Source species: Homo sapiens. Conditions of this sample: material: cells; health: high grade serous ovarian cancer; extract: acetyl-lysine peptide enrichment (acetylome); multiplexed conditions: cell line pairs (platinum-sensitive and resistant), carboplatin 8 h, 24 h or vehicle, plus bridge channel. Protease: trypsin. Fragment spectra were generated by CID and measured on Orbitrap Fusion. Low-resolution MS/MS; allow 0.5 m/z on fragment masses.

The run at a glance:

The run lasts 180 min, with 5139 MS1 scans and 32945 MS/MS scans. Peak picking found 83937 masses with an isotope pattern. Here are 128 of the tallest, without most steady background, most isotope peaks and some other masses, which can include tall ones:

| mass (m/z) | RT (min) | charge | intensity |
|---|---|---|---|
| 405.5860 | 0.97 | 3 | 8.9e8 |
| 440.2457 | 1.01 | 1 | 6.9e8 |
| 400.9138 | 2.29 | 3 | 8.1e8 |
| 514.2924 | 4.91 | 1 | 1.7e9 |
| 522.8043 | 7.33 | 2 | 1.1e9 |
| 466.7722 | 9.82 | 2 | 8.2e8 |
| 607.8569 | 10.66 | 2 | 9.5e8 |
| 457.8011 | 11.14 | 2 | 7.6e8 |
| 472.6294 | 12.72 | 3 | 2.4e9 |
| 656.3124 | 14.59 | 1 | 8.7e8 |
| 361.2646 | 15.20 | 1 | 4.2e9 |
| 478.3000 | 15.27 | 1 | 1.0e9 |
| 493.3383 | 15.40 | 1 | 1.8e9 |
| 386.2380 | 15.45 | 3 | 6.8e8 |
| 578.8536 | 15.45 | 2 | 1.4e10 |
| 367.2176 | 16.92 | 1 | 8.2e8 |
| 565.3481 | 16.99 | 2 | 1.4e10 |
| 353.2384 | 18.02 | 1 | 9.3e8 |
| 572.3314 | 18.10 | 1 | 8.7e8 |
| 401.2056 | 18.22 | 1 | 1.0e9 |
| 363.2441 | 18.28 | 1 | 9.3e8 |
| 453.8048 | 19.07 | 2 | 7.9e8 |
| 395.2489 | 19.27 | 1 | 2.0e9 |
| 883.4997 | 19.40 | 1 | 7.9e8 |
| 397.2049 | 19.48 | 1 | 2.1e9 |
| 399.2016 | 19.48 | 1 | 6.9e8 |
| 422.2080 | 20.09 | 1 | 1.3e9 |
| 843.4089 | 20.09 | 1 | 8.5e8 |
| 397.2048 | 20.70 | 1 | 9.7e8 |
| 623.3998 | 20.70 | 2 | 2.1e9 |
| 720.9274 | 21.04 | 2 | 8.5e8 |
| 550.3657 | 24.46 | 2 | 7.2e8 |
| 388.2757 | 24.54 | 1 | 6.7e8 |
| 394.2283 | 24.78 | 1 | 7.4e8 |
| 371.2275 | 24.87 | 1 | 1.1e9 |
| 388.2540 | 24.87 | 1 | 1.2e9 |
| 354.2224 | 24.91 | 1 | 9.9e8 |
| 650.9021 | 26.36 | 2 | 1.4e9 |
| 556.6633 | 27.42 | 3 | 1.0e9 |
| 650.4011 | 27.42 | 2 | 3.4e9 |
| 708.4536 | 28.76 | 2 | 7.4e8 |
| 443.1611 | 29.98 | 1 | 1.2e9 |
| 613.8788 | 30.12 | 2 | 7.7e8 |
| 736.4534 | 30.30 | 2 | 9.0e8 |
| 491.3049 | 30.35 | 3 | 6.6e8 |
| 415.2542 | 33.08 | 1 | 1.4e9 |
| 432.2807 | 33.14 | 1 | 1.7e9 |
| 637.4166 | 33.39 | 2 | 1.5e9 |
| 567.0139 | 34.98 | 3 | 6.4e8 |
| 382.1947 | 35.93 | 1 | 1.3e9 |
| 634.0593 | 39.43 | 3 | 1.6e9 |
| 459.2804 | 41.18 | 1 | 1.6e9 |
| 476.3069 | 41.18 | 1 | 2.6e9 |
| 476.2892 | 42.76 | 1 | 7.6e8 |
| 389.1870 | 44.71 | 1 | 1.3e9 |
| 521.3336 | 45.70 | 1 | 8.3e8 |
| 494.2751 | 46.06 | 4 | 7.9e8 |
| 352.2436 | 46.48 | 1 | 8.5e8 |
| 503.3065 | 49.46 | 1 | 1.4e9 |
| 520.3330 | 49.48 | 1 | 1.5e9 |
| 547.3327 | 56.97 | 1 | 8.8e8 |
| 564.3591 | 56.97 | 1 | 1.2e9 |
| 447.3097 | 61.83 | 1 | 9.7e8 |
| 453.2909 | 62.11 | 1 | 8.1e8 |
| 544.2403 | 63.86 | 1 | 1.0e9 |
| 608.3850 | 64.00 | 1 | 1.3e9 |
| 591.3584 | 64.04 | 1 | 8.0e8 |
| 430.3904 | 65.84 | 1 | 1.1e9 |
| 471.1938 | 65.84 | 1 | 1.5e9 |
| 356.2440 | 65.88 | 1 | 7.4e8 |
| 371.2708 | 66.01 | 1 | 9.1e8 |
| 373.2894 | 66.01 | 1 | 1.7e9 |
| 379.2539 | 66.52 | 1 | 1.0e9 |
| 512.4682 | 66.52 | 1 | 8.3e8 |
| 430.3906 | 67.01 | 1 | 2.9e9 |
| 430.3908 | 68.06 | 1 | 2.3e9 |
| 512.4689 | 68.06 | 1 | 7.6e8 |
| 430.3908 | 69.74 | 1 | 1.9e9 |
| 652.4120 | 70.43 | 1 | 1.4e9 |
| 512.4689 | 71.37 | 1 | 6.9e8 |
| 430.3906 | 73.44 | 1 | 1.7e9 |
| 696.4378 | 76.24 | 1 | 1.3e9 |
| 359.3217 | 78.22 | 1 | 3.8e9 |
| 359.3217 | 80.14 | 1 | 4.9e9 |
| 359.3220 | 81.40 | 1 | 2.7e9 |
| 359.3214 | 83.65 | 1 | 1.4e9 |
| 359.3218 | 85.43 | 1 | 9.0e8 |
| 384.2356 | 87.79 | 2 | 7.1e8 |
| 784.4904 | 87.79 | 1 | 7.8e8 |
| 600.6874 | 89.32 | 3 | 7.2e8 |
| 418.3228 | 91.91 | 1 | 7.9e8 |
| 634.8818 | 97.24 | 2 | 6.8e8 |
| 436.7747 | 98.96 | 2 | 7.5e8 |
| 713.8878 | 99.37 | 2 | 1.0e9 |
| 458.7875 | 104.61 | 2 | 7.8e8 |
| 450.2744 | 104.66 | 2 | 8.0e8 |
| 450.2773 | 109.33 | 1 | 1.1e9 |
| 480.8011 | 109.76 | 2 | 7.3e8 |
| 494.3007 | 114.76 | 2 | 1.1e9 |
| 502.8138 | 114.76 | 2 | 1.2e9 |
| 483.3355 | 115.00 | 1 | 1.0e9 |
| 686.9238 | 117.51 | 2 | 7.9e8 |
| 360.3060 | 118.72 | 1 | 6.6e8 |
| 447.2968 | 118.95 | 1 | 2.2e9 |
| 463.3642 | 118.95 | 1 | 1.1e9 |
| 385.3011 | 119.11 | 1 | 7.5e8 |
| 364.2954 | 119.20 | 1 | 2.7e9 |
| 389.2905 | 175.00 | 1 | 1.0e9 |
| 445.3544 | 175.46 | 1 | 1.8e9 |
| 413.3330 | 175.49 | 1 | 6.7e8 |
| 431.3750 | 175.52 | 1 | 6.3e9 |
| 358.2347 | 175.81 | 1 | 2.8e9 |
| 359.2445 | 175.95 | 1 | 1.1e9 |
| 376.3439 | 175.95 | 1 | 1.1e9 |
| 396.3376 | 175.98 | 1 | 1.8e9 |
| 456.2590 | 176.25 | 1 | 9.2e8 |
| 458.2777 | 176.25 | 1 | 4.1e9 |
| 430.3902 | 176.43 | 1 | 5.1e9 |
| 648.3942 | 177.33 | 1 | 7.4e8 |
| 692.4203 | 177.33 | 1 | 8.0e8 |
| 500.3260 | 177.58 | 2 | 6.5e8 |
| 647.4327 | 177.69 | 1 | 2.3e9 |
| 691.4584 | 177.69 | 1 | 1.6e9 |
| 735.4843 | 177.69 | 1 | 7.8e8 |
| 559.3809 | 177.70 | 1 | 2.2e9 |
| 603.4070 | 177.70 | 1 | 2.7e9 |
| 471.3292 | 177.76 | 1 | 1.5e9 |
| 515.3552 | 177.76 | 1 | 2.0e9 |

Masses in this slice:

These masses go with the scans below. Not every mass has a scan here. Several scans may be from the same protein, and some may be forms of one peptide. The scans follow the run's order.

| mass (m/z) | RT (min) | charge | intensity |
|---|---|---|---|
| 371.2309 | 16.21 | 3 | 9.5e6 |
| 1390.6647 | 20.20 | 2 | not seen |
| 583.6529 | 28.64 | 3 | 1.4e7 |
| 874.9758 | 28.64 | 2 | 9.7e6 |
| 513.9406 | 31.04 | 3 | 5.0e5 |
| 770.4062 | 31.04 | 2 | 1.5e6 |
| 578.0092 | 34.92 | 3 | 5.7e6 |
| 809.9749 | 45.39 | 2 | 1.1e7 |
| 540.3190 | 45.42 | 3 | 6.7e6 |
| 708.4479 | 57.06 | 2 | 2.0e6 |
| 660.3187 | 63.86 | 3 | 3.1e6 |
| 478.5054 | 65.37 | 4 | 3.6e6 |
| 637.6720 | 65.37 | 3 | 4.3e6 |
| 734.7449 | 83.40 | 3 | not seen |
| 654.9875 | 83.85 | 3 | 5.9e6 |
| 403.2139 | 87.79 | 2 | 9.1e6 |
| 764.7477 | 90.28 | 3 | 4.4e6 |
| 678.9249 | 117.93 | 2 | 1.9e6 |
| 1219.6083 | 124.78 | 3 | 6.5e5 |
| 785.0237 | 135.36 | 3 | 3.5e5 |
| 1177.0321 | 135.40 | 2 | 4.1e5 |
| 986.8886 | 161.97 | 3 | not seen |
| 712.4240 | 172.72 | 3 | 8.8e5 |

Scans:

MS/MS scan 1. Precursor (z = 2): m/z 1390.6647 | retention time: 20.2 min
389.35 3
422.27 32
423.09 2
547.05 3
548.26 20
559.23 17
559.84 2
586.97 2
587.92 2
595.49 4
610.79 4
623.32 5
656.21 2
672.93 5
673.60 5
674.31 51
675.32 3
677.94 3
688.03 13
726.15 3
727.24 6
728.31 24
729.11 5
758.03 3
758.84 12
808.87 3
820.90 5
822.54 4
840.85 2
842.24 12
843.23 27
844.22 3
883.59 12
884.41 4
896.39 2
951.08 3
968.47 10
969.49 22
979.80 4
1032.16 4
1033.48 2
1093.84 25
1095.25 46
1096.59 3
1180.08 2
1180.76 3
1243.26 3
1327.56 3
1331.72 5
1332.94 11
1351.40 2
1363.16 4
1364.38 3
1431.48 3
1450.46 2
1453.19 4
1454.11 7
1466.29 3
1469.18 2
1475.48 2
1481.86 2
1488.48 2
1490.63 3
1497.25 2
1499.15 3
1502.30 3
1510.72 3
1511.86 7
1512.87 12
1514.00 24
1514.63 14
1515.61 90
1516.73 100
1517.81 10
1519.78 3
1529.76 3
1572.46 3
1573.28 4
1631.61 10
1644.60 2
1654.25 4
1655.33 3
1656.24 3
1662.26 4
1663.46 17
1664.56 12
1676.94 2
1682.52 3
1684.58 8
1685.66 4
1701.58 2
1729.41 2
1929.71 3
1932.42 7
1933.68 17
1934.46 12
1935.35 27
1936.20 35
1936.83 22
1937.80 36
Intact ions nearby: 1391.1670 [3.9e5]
Ion assignments: nothing assigned
Suggested sequence: not identified

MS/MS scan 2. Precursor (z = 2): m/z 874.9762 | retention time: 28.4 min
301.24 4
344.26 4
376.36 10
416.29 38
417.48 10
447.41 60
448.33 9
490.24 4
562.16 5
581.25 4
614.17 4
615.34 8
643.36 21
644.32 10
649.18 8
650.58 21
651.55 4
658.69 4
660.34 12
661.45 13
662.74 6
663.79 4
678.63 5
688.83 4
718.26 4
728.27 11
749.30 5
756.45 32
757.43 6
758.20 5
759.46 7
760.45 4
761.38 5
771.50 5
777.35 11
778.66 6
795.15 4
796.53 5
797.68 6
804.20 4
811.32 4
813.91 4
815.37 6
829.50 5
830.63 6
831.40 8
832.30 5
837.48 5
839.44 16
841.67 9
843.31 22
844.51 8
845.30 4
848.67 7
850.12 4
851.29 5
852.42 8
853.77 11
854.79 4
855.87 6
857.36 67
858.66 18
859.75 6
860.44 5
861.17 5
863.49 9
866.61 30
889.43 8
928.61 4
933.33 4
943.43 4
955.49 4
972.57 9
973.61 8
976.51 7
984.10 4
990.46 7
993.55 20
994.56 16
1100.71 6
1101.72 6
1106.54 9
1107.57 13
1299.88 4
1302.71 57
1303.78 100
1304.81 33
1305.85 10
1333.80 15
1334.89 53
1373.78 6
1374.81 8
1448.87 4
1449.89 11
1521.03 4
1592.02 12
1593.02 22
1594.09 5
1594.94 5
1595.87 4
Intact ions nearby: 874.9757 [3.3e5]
Ion assignments:
y1 +K(tmt): 376.36
y2 +A: 447.41
y5 +QSD: 777.35
y7 +SE: 993.55
y8 +I: 1106.54
y10 +GK(ac): 1333.80
y11 +D: 1448.87
b1 +(tmt)-A: 301.24
b2 +D: 416.29
b4 +GK(ac): 643.36
b5 +I: 756.45
b7 +SE: 972.57
b8 +Q: 1100.71
b10 +SD: 1302.71
b11 +A: 1373.78
y5-H2O: 759.46
y6-NH3: 889.43
y7-NH3: 976.51
b7-NH3: 955.49
a4: 615.34
b2 M+1: 417.48
y2 M+1: 448.33
b4 M+1: 644.32
b5 M+1: 757.43
y7 M+1: 994.56
Suggested sequence: (tmt)-ADGK(ac)ISEQSDAK(tmt)
Reliability: very high

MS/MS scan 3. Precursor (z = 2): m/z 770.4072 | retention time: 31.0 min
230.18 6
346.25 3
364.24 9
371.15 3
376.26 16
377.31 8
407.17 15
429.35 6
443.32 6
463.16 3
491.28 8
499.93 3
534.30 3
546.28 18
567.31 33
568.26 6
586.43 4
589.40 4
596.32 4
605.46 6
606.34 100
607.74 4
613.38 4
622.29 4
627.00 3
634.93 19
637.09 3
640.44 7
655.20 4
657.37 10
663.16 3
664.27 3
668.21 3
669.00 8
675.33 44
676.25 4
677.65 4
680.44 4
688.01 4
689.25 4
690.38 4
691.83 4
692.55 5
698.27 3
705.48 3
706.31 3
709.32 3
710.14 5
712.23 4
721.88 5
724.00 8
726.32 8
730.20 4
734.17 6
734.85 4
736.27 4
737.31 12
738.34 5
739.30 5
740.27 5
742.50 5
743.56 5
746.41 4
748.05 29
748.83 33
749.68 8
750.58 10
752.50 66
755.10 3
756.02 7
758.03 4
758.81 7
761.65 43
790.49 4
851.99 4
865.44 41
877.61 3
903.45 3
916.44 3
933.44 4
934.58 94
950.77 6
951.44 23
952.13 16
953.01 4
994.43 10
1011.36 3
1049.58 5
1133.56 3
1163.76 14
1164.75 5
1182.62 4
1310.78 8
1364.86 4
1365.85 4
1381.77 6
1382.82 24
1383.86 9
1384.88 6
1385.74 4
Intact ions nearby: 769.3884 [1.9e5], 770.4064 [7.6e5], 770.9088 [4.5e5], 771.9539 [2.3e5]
Ion assignments:
y1 +K(tmt): 376.26
y2 +K(ac): 546.28
y3 +E: 675.33
y4 +D: 790.49
y5 +S: 877.61
y6 +G: 934.58
y7 +D: 1049.58
y8 +N: 1163.76
b1 +(tmt)-F: 377.31
b2 +N: 491.28
b3 +D: 606.34
b5 +GS: 750.58
b6 +D: 865.44
b7 +E: 994.43
y3-H2O: 657.37
y6-H2O: 916.44
b3-NH3: 589.40
precursor-H2O²⁺: 761.65
y3 M+1: 676.25
y8 M+1: 1164.75
Suggested sequence: (tmt)-FNDGSDEK(ac)K(tmt)
Reliability: very high

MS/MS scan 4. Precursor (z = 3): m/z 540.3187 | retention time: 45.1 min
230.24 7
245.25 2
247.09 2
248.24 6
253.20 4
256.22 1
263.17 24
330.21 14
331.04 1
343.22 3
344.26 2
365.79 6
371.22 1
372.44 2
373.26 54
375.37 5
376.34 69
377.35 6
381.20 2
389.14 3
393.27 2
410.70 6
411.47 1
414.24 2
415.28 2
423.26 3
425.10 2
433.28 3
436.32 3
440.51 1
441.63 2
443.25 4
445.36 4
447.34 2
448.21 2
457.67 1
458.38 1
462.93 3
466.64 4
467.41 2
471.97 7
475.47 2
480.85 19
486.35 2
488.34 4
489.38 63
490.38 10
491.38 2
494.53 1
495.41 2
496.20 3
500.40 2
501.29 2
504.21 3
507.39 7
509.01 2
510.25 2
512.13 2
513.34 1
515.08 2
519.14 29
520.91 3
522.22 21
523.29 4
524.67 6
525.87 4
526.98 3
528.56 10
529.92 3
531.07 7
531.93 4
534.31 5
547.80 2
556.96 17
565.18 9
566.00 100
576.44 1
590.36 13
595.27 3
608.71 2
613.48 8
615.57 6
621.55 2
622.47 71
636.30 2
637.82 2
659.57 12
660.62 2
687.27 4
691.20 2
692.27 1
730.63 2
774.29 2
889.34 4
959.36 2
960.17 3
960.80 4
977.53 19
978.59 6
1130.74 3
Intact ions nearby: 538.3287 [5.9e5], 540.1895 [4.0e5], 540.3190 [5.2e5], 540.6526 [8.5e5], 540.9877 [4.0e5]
Ion assignments:
y1 +K(tmt): 376.34
y2 +L: 489.38
y3 +K(ac): 659.57
y3²⁺: 330.21
y7²⁺: 531.07
b1 +(tmt)-I: 343.22
b6: 889.34
b7²⁺ +A: 480.85
b8 +K(ac): 1130.74
b8²⁺: 566.00
b9²⁺ +L: 622.47
b8-H2O²⁺: 556.96
b9-H2O²⁺: 613.48
y7-H2O²⁺ or y7-NH3²⁺: 522.22
y1 M+1: 377.35
y2 M+1: 490.38
y3 M+1: 660.62
Suggested sequence: (tmt)-ISEQSDAK(ac)LK(tmt)
Reliability: very high

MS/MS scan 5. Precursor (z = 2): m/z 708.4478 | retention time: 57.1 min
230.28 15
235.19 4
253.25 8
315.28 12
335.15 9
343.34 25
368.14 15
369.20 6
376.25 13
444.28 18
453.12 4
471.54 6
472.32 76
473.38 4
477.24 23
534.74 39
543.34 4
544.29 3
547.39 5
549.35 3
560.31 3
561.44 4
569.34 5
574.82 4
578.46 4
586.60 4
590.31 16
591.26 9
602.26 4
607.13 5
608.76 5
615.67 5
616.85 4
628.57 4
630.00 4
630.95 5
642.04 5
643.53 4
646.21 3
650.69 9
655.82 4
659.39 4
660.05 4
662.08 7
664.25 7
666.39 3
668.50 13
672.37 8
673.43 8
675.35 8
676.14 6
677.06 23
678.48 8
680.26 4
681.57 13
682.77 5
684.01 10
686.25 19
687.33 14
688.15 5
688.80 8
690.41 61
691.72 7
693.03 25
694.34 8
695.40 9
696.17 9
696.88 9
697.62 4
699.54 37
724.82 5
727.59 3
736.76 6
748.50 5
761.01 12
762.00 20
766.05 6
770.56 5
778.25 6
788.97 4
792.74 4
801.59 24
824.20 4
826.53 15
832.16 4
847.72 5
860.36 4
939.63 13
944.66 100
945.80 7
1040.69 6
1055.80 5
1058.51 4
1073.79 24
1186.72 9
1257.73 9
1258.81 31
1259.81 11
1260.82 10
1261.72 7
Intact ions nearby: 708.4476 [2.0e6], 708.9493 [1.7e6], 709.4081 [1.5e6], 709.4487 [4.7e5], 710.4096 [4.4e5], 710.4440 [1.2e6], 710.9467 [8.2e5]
Ion assignments:
y1 +K(tmt): 376.25
y2 +T: 477.24
y3 +I: 590.31
y5 +SK(ac): 847.72
y6 +P: 944.66
y7 +E: 1073.79
b1 +(tmt)-L: 343.34
b2 +E: 472.32
b3 +P: 569.34
b5 +SK(ac): 826.53
b6 +I: 939.63
b7 +T: 1040.69
y7-H2O: 1055.80
a1: 315.28
a2: 444.28
precursor-H2O²⁺: 699.54
b2 M+1: 473.38
y6 M+1: 945.80
Suggested sequence: (tmt)-LEPSK(ac)ITK(tmt)
Reliability: very high

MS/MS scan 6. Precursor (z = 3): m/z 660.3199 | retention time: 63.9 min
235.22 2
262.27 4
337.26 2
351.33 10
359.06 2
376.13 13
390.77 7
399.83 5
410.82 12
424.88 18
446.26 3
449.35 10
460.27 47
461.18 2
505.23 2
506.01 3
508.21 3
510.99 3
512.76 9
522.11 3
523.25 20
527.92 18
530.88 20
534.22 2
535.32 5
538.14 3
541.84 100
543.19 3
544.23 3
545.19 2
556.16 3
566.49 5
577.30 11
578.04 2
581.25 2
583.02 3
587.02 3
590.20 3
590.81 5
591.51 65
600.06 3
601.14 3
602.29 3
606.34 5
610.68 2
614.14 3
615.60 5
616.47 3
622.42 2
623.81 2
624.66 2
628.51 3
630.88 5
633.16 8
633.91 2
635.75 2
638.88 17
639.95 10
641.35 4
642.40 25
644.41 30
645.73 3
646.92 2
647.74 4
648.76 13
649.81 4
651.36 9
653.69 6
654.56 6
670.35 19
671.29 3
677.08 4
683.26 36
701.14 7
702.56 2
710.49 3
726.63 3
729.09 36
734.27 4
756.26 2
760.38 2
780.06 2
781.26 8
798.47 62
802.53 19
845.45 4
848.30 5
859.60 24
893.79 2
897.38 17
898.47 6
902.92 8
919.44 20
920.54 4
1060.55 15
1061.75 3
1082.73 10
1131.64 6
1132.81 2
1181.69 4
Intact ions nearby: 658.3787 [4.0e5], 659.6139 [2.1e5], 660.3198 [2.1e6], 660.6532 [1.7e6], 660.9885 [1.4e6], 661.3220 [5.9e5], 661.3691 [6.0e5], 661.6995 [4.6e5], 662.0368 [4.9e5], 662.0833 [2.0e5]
Ion assignments:
y3 +NSR: 376.13
y4 +F: 523.25
y5 +M(ox): 670.35
y6 +Q: 798.47
y7 +V: 897.38
y7²⁺: 449.35
y8 +Y: 1060.55
y8²⁺: 530.88
y9 +A: 1131.64
b4²⁺: 351.33
b5²⁺ +F: 424.88
b6 +A: 919.44
b6²⁺: 460.27
b7²⁺ +Y: 541.84
b8 +V: 1181.69
b8²⁺: 591.51
b10²⁺ +QM(ox): 729.09
b11²⁺ +F: 802.53
b12²⁺ +N: 859.60
b13²⁺ +S: 902.92
y4-H2O: 505.23
y5 M+1: 671.29
y7 M+1: 898.47
b6 M+1: 920.54
y9 M+1: 1132.81
Suggested sequence: (tmt)-HGNYFAYVQM(ox)FNSR
Reliability: very high

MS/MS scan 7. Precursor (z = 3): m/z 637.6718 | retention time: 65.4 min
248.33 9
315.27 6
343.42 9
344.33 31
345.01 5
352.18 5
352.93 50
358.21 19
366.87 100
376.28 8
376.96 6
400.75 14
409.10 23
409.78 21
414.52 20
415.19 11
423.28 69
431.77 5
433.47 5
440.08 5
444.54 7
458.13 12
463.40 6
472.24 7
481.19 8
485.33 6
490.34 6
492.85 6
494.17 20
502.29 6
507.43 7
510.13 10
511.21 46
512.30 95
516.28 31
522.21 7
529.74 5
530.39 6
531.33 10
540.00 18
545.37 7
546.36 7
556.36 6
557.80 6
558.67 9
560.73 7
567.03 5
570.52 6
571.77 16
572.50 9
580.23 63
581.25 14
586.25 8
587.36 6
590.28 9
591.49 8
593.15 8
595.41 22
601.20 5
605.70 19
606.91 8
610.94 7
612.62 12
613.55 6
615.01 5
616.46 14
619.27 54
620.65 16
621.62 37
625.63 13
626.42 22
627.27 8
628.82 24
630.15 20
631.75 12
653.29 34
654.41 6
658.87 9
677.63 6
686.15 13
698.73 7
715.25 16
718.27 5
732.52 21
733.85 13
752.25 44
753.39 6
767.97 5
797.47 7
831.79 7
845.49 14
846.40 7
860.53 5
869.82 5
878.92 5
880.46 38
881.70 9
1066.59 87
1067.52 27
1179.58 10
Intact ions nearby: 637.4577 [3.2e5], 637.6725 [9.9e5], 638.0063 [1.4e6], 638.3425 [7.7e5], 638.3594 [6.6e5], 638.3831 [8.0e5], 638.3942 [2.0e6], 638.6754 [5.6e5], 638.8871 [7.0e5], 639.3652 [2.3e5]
Ion assignments:
y3 +YAR: 409.10
y5 +LM: 653.29
y6²⁺ +V: 376.96
y7 +Q: 880.46
y8 +W: 1066.59
y9 +I: 1179.58
y9²⁺: 590.28
y10²⁺ +H: 658.87
b1 +(tmt)-N: 344.33
b2 +H: 481.19
b3 +N: 595.41
b4 +H: 732.52
b4²⁺: 366.87
b5 +I: 845.49
b5²⁺: 423.28
b6²⁺ +W: 516.28
b7²⁺ +Q: 580.23
b8²⁺ +V: 630.15
b9³⁺ +L: 458.13
y4-H2O: 522.21
b10²⁺ or y6: 752.25
precursor-H2O³⁺: 631.75
y5 M+1: 654.41
b5 M+1: 846.40
y8 M+1: 1067.52
Suggested sequence: (tmt)-NHNHIWQVLMYAR
Reliability: very high

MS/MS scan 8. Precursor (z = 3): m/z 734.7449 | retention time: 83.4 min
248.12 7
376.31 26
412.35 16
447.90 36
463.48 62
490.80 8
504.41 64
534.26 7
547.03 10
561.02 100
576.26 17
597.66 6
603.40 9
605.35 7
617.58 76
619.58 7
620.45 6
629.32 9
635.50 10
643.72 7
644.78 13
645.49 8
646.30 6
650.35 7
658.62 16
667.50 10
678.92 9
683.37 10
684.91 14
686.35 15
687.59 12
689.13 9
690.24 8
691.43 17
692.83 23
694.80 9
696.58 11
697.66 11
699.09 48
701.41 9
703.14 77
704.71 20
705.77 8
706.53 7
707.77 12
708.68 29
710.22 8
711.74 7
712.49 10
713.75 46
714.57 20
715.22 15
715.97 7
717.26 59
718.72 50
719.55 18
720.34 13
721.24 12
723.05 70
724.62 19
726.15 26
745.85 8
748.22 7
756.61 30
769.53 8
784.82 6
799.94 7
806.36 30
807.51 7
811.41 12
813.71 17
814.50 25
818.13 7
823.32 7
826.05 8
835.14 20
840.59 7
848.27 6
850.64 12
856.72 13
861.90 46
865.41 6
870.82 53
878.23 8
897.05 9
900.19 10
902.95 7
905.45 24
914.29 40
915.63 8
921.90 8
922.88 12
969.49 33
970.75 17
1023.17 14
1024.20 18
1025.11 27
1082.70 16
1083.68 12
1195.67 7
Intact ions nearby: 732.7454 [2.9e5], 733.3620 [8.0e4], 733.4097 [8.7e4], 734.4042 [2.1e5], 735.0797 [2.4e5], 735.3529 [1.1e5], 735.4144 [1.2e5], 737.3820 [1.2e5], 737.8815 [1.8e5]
Ion assignments:
y1 +K(tmt): 376.31
y2 +S: 463.48
y3 +L: 576.26
y4 +D: 691.43
y5 +D: 806.36
y6 +Y: 969.49
y7 +I: 1082.70
y8 +I: 1195.67
b4: 686.35
b5 +H: 823.32
b6²⁺ +A: 447.90
b7²⁺ +L: 504.41
b8²⁺ +I: 561.02
b9²⁺ +I: 617.58
b10²⁺ +Y: 699.09
b11²⁺ +D: 756.61
b13²⁺ +DL: 870.82
b14²⁺ +S: 914.29
b5²⁺ or b9³⁺: 412.35
y5 M+1: 807.51
y7 M+1: 1083.68
Suggested sequence: (tmt)-DNGK(ac)HALIIYDDLSK(tmt)
Reliability: very high

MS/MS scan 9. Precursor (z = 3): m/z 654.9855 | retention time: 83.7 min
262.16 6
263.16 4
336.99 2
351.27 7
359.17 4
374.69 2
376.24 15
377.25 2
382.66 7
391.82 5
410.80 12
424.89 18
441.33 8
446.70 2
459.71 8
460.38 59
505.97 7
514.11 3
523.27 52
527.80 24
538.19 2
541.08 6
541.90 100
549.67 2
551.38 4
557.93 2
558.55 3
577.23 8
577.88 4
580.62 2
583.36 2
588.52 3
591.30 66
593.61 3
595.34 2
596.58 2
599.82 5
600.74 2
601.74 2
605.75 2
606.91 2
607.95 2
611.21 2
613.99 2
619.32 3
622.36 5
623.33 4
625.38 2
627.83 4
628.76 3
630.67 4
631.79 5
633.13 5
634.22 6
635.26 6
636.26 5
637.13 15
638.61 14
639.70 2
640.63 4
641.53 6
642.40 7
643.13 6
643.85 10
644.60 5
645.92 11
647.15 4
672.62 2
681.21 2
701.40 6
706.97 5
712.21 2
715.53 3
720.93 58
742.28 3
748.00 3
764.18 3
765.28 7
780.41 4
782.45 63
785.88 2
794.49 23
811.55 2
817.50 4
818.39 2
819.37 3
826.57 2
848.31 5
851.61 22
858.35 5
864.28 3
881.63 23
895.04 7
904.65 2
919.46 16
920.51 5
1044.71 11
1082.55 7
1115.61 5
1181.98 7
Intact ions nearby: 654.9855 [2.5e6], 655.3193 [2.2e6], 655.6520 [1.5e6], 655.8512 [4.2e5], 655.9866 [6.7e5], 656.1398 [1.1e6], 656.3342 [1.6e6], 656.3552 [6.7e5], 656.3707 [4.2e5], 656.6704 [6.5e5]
Against scan 6, the neutral mass is about 16.00 Da lighter. The peaks in common include that scan's b5²⁺, b6, b6²⁺, b7²⁺, b8²⁺, y3 and y4. Moved by the same mass, divided by the ion's charge: that scan's b10²⁺ to 720.93, b11²⁺ to 794.49, b12²⁺ to 851.61, y6 to 782.45, y7 to 881.63.
Ion assignments:
y3 +NSR: 376.24
y4 +F: 523.27
y6 +QM: 782.45
y7 +V: 881.63
y8 +Y: 1044.71
y9 +A: 1115.61
b4: 701.40
b5²⁺ +F: 424.89
b6 +A: 919.46
b6²⁺: 460.38
b7 +Y: 1082.55
b7²⁺: 541.90
b8²⁺ +V: 591.30
b10²⁺ +QM: 720.93
b11²⁺ +F: 794.49
b12²⁺ +N: 851.61
y3 M+1: 377.25
b6 M+1: 920.51
Suggested sequence: (tmt)-HGNYFAYVQMFNSR
Reliability: very high

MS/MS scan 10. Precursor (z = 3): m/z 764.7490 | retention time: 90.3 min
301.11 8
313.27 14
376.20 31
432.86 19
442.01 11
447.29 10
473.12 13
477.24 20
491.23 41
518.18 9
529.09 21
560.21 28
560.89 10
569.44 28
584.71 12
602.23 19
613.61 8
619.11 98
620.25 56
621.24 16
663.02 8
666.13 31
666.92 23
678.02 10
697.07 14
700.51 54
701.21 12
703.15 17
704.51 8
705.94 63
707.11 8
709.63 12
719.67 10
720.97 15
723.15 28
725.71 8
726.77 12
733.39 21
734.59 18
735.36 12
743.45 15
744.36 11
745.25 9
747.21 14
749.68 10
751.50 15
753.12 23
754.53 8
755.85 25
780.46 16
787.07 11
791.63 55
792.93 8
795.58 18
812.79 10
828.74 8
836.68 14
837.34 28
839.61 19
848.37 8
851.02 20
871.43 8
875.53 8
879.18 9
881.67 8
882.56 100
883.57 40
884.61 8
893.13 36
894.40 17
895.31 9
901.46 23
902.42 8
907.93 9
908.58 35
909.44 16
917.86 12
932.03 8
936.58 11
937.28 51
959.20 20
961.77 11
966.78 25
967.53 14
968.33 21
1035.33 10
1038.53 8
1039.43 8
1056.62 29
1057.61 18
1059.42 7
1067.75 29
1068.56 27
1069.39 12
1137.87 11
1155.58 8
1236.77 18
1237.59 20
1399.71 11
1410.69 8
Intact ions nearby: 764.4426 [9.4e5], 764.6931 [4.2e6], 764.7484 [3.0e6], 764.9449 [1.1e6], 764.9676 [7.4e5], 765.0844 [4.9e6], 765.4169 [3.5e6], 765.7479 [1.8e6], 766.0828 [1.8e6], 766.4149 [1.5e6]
Ion assignments:
y1 +K(tmt): 376.20
y2 +D: 491.23
y4 +IE: 733.39
y5²⁺ +C(cam): 447.29
y6 +Y: 1056.62
y7 +V: 1155.58
y10 +PSA: 1410.69
y10²⁺: 705.94
b1 +(tmt)-A: 301.11
b6: 882.56
b9²⁺ +PSA: 569.44
b10 +V: 1236.77
b10²⁺: 619.11
b11 +Y: 1399.71
b11²⁺: 700.51
b12²⁺ +C(cam): 780.46
b14²⁺ +IE: 901.46
b15²⁺ +D: 959.20
y3-H2O: 602.23
y5 or b14-NH3²⁺: 893.13
b6 M+1: 883.57
y6 M+1: 1057.61
Suggested sequence: (tmt)-APNK(ac)SLPSAVYC(cam)IEDK(tmt)
Reliability: very high

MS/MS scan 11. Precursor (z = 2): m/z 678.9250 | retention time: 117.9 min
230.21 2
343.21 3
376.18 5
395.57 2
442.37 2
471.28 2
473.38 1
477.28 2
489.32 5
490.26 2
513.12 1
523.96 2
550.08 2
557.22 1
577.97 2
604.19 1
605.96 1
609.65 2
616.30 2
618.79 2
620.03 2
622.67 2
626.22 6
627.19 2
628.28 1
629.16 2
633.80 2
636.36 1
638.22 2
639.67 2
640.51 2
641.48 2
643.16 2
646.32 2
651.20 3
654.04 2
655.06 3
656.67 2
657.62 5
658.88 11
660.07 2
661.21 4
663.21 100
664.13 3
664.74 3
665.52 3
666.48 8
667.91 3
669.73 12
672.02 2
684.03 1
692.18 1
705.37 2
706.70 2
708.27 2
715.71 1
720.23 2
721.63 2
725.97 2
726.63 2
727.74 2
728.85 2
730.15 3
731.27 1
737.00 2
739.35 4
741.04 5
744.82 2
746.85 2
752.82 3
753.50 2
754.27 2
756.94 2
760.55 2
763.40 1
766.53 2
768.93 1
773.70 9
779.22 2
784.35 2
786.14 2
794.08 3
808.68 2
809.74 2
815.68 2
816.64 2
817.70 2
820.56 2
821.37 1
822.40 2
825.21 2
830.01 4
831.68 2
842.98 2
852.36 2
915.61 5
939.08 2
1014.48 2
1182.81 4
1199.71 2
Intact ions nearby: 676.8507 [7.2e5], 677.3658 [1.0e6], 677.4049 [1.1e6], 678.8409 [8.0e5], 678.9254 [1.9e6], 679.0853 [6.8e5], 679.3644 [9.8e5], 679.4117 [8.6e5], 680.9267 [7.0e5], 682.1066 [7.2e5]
Ion assignments:
y8: 915.61
y9 +V: 1014.48
b1 +(tmt)-L: 343.21
b2 +V: 442.37
b4 +AL: 626.22
b5 +L: 739.35
b9: 1182.81
precursor-H2O²⁺: 669.73
b4 M+1: 627.19
Suggested sequence: (tmt)-LVALLNTLDR
Reliability: low

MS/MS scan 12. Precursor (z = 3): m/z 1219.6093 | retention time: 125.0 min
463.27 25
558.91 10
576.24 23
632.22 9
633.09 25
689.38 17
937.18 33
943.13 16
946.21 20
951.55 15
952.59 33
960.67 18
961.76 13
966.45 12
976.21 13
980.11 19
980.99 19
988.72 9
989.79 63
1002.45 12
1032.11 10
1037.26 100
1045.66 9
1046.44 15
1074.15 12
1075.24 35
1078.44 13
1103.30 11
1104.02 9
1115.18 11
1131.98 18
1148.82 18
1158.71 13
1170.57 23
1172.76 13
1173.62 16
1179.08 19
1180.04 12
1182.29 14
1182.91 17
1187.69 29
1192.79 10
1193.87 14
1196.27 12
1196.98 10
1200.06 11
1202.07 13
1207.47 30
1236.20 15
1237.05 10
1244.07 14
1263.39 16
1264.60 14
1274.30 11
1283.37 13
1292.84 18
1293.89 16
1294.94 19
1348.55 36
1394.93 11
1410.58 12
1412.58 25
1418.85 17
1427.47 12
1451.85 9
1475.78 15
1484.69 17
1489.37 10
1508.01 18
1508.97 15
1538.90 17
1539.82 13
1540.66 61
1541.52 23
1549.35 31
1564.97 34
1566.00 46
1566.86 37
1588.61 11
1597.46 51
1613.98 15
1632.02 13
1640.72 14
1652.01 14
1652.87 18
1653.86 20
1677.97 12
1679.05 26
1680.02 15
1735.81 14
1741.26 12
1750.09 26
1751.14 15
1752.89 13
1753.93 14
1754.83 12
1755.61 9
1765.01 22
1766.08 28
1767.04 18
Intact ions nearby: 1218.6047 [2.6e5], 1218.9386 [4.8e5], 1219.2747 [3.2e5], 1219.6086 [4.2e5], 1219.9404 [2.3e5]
Ion assignments:
y2 +SK(tmt): 463.27
y3 +I: 576.24
y4 +L: 689.38
y7 +GTL: 960.67
y9 +GM: 1148.82
y11 +GS: 1292.84
y15: 1564.97
y16 +L: 1677.97
y17 +S: 1765.01
y18²⁺ +H: 951.55
y22²⁺: 1196.27
b17²⁺: 1075.24
b18²⁺ +G: 1104.02
b20²⁺ +GT: 1182.91
b27²⁺: 1484.69
b29²⁺ or y29-H2O²⁺: 1597.46
y7 M+1: 961.76
y11 M+1: 1293.89
y17 M+1: 1766.08
Suggested sequence: (tmt)-SESC(cam)DC(cam)LQGFQLTHSLGGGTGSGMGTLLISK(tmt)
Reliability: very high

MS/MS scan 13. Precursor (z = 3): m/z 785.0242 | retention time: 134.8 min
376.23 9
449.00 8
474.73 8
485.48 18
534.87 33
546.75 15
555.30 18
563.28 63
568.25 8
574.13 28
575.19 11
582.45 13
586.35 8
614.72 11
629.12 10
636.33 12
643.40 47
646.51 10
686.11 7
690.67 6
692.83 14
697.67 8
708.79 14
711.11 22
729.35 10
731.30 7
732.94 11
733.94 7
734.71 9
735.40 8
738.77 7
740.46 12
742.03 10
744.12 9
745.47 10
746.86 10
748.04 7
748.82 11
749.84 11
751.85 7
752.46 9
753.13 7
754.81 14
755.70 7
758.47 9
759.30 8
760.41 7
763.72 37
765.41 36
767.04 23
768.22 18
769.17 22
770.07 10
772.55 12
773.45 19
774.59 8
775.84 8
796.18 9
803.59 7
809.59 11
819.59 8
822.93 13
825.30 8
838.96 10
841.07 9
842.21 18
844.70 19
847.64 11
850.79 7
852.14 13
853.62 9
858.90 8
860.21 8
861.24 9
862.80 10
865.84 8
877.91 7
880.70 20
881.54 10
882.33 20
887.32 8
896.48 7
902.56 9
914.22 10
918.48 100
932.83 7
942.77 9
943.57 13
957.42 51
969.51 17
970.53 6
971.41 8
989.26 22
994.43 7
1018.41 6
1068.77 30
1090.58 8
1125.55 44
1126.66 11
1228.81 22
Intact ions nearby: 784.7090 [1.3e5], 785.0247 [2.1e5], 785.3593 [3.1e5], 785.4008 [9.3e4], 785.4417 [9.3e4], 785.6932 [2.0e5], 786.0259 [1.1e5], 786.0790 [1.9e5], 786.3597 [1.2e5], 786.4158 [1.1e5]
Ion assignments:
y8: 971.41
y10 +PG: 1125.55
y10²⁺: 563.28
y11²⁺ +C(cam): 643.40
y12²⁺ +V: 692.83
b3 +(tmt)-YGW: 636.33
b5 +FW: 969.51
b6 +V: 1068.77
b6²⁺: 534.87
b7 +C(cam): 1228.81
y7-H2O: 896.48
b4-H2O: 765.41
b5 M+1: 970.53
y10 M+1: 1126.66
Suggested sequence: (tmt)-YGWFWVC(cam)PGGGDIC(cam)MYR
Reliability: very high

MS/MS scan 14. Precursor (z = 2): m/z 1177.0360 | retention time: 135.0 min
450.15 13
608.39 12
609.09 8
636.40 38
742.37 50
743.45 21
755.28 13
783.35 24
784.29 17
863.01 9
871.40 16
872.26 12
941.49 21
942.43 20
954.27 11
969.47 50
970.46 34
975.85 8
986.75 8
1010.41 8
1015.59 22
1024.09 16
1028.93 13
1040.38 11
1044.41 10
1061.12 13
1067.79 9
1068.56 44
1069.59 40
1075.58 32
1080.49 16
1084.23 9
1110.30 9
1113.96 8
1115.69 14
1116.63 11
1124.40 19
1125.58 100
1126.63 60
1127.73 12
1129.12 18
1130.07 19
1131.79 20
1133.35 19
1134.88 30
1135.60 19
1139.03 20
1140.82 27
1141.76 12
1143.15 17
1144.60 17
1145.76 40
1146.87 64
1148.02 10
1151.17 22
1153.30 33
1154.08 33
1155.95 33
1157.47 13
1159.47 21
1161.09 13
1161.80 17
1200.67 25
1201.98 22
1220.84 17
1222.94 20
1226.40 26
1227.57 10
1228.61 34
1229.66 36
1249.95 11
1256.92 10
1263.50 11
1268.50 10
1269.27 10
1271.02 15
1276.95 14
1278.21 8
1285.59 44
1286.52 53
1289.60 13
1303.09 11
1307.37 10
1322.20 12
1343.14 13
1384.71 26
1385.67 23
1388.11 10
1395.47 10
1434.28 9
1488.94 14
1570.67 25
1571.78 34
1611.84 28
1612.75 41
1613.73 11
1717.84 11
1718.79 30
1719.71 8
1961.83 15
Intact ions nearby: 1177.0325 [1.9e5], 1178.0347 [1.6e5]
The same neutral mass as scan 13, in a different charge state and at about the same time. The peaks in common include scan 13's b3, b5, b6, b7 and y10.
Ion assignments:
y5: 742.37
y10: 1125.58
y11 +C(cam): 1285.59
y12 +V: 1384.71
y13 +W: 1570.67
y14 +F: 1717.84
b3 +(tmt)-YGW: 636.40
b4 +F: 783.35
b5 +W: 969.47
b6 +V: 1068.56
b7 +C(cam): 1228.61
b12: 1611.84
y11-NH3: 1268.50
a3: 608.39
a5: 941.49
a7: 1200.67
y5 M+1: 743.45
b5 M+1: 970.46
y10 M+1: 1126.63
y12 M+1: 1385.67
Suggested sequence: (tmt)-YGWFWVC(cam)PGGGDIC(cam)MYR
Reliability: very high

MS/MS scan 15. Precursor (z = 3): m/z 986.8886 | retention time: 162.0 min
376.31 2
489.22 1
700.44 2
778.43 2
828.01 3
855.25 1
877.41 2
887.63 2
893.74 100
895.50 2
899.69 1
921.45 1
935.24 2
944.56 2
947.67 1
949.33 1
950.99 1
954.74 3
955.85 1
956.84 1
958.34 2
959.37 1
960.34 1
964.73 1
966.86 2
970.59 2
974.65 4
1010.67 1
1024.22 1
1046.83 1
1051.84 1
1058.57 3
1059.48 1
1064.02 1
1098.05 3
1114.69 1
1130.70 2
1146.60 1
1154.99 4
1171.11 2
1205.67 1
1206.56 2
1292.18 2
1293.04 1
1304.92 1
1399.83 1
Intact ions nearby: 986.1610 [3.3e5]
Ion assignments:
y1 +K(tmt): 376.31
y7: 1058.57
b7: 974.65
b13²⁺: 778.43
b14²⁺ +V: 828.01
b15²⁺ +V: 877.41
y7 M+1: 1059.48
Suggested sequence: (tmt)-GMSLNLEPDNVGVVVFGNDK(ac)LIK(tmt)
Reliability: high

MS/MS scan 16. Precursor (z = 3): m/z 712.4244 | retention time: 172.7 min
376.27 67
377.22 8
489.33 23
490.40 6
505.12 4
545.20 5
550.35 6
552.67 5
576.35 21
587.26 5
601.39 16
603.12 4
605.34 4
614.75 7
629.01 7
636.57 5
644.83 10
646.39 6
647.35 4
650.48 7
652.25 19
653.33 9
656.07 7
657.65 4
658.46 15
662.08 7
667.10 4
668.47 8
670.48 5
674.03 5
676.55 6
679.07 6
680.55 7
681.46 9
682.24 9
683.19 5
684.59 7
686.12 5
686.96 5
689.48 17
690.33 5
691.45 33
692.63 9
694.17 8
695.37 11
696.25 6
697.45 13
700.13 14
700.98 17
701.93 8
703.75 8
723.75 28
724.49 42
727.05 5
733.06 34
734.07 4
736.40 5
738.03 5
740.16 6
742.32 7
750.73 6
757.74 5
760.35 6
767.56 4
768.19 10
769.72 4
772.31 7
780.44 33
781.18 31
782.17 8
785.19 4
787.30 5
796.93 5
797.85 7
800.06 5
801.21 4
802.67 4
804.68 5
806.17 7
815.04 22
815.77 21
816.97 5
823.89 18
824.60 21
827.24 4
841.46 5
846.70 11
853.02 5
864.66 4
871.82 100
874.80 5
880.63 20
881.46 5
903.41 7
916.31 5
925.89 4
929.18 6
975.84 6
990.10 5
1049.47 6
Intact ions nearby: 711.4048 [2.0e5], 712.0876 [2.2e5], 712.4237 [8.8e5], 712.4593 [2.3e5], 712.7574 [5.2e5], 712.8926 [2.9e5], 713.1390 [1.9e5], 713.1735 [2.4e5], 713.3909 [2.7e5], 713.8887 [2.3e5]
Ion assignments:
y1 +K(tmt): 376.27
y2 +L: 489.33
y3 +S: 576.35
y4 +L: 689.48
b3 +(tmt)-FLD: 605.34
b8²⁺: 601.39
b9²⁺ +N: 658.46
b10²⁺ +M: 723.75
b11²⁺ +L: 780.44
b13²⁺ +SL: 880.63
b12²⁺ or y12²⁺: 823.89
y4 M+1: 690.33
Suggested sequence: (tmt)-FLDK(ac)ALELNMLSLK(tmt)
Reliability: very high

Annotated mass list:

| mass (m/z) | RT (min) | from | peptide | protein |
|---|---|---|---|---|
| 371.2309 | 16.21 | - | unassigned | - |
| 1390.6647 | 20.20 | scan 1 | unassigned | - |
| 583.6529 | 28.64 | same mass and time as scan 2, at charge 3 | (tmt)-ADGK(ac)ISEQSDAK(tmt) | ATP5F1A |
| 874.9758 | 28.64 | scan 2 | (tmt)-ADGK(ac)ISEQSDAK(tmt) | ATP5F1A |
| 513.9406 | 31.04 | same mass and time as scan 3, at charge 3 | (tmt)-FNDGSDEK(ac)K(tmt) | ATP5F1A |
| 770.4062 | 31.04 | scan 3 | (tmt)-FNDGSDEK(ac)K(tmt) | ATP5F1A |
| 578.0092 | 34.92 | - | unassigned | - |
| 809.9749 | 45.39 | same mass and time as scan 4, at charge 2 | (tmt)-ISEQSDAK(ac)LK(tmt) | ATP5F1A |
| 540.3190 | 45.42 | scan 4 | (tmt)-ISEQSDAK(ac)LK(tmt) | ATP5F1A |
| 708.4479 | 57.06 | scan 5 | (tmt)-LEPSK(ac)ITK(tmt) | ATP5F1A |
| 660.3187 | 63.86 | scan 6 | (tmt)-HGNYFAYVQM(ox)FNSR | NOL11 |
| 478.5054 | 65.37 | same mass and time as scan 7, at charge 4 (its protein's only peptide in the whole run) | (tmt)-NHNHIWQVLMYAR | AKTIP (rests on one peptide) |
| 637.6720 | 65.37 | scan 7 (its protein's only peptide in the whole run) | (tmt)-NHNHIWQVLMYAR | AKTIP (rests on one peptide) |
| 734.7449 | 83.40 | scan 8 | (tmt)-DNGK(ac)HALIIYDDLSK(tmt) | ATP5F1A |
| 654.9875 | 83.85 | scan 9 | (tmt)-HGNYFAYVQMFNSR | NOL11 |
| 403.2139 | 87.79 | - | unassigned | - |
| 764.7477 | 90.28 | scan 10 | (tmt)-APNK(ac)SLPSAVYC(cam)IEDK(tmt) | SART1 |
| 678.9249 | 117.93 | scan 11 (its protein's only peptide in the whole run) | (tmt)-LVALLNTLDR (only a guess) | PTPA, if the peptide is right (rests on one peptide) |
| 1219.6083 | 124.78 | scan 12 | (tmt)-SESC(cam)DC(cam)LQGFQLTHSLGGGTGSGMGTLLISK(tmt) | TUBB2A (or a close relative) |
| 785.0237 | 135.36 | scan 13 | (tmt)-YGWFWVC(cam)PGGGDIC(cam)MYR | ZC3H15 |
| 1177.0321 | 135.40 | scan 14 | (tmt)-YGWFWVC(cam)PGGGDIC(cam)MYR | ZC3H15 |
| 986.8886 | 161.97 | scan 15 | (tmt)-GMSLNLEPDNVGVVVFGNDK(ac)LIK(tmt) | ATP5F1A |
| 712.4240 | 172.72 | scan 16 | (tmt)-FLDK(ac)ALELNMLSLK(tmt) | PSAT1 |

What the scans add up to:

- Scans 2, 3, 4, 5, 8 and 15: 6 peptides of ATP synthase F(1) complex subunit alpha, mitochondrial (ATP5F1A, P25705). These scans cover residues 104-126, 232-240, 302-316, 499-506 and 528-541 of its 553 residues.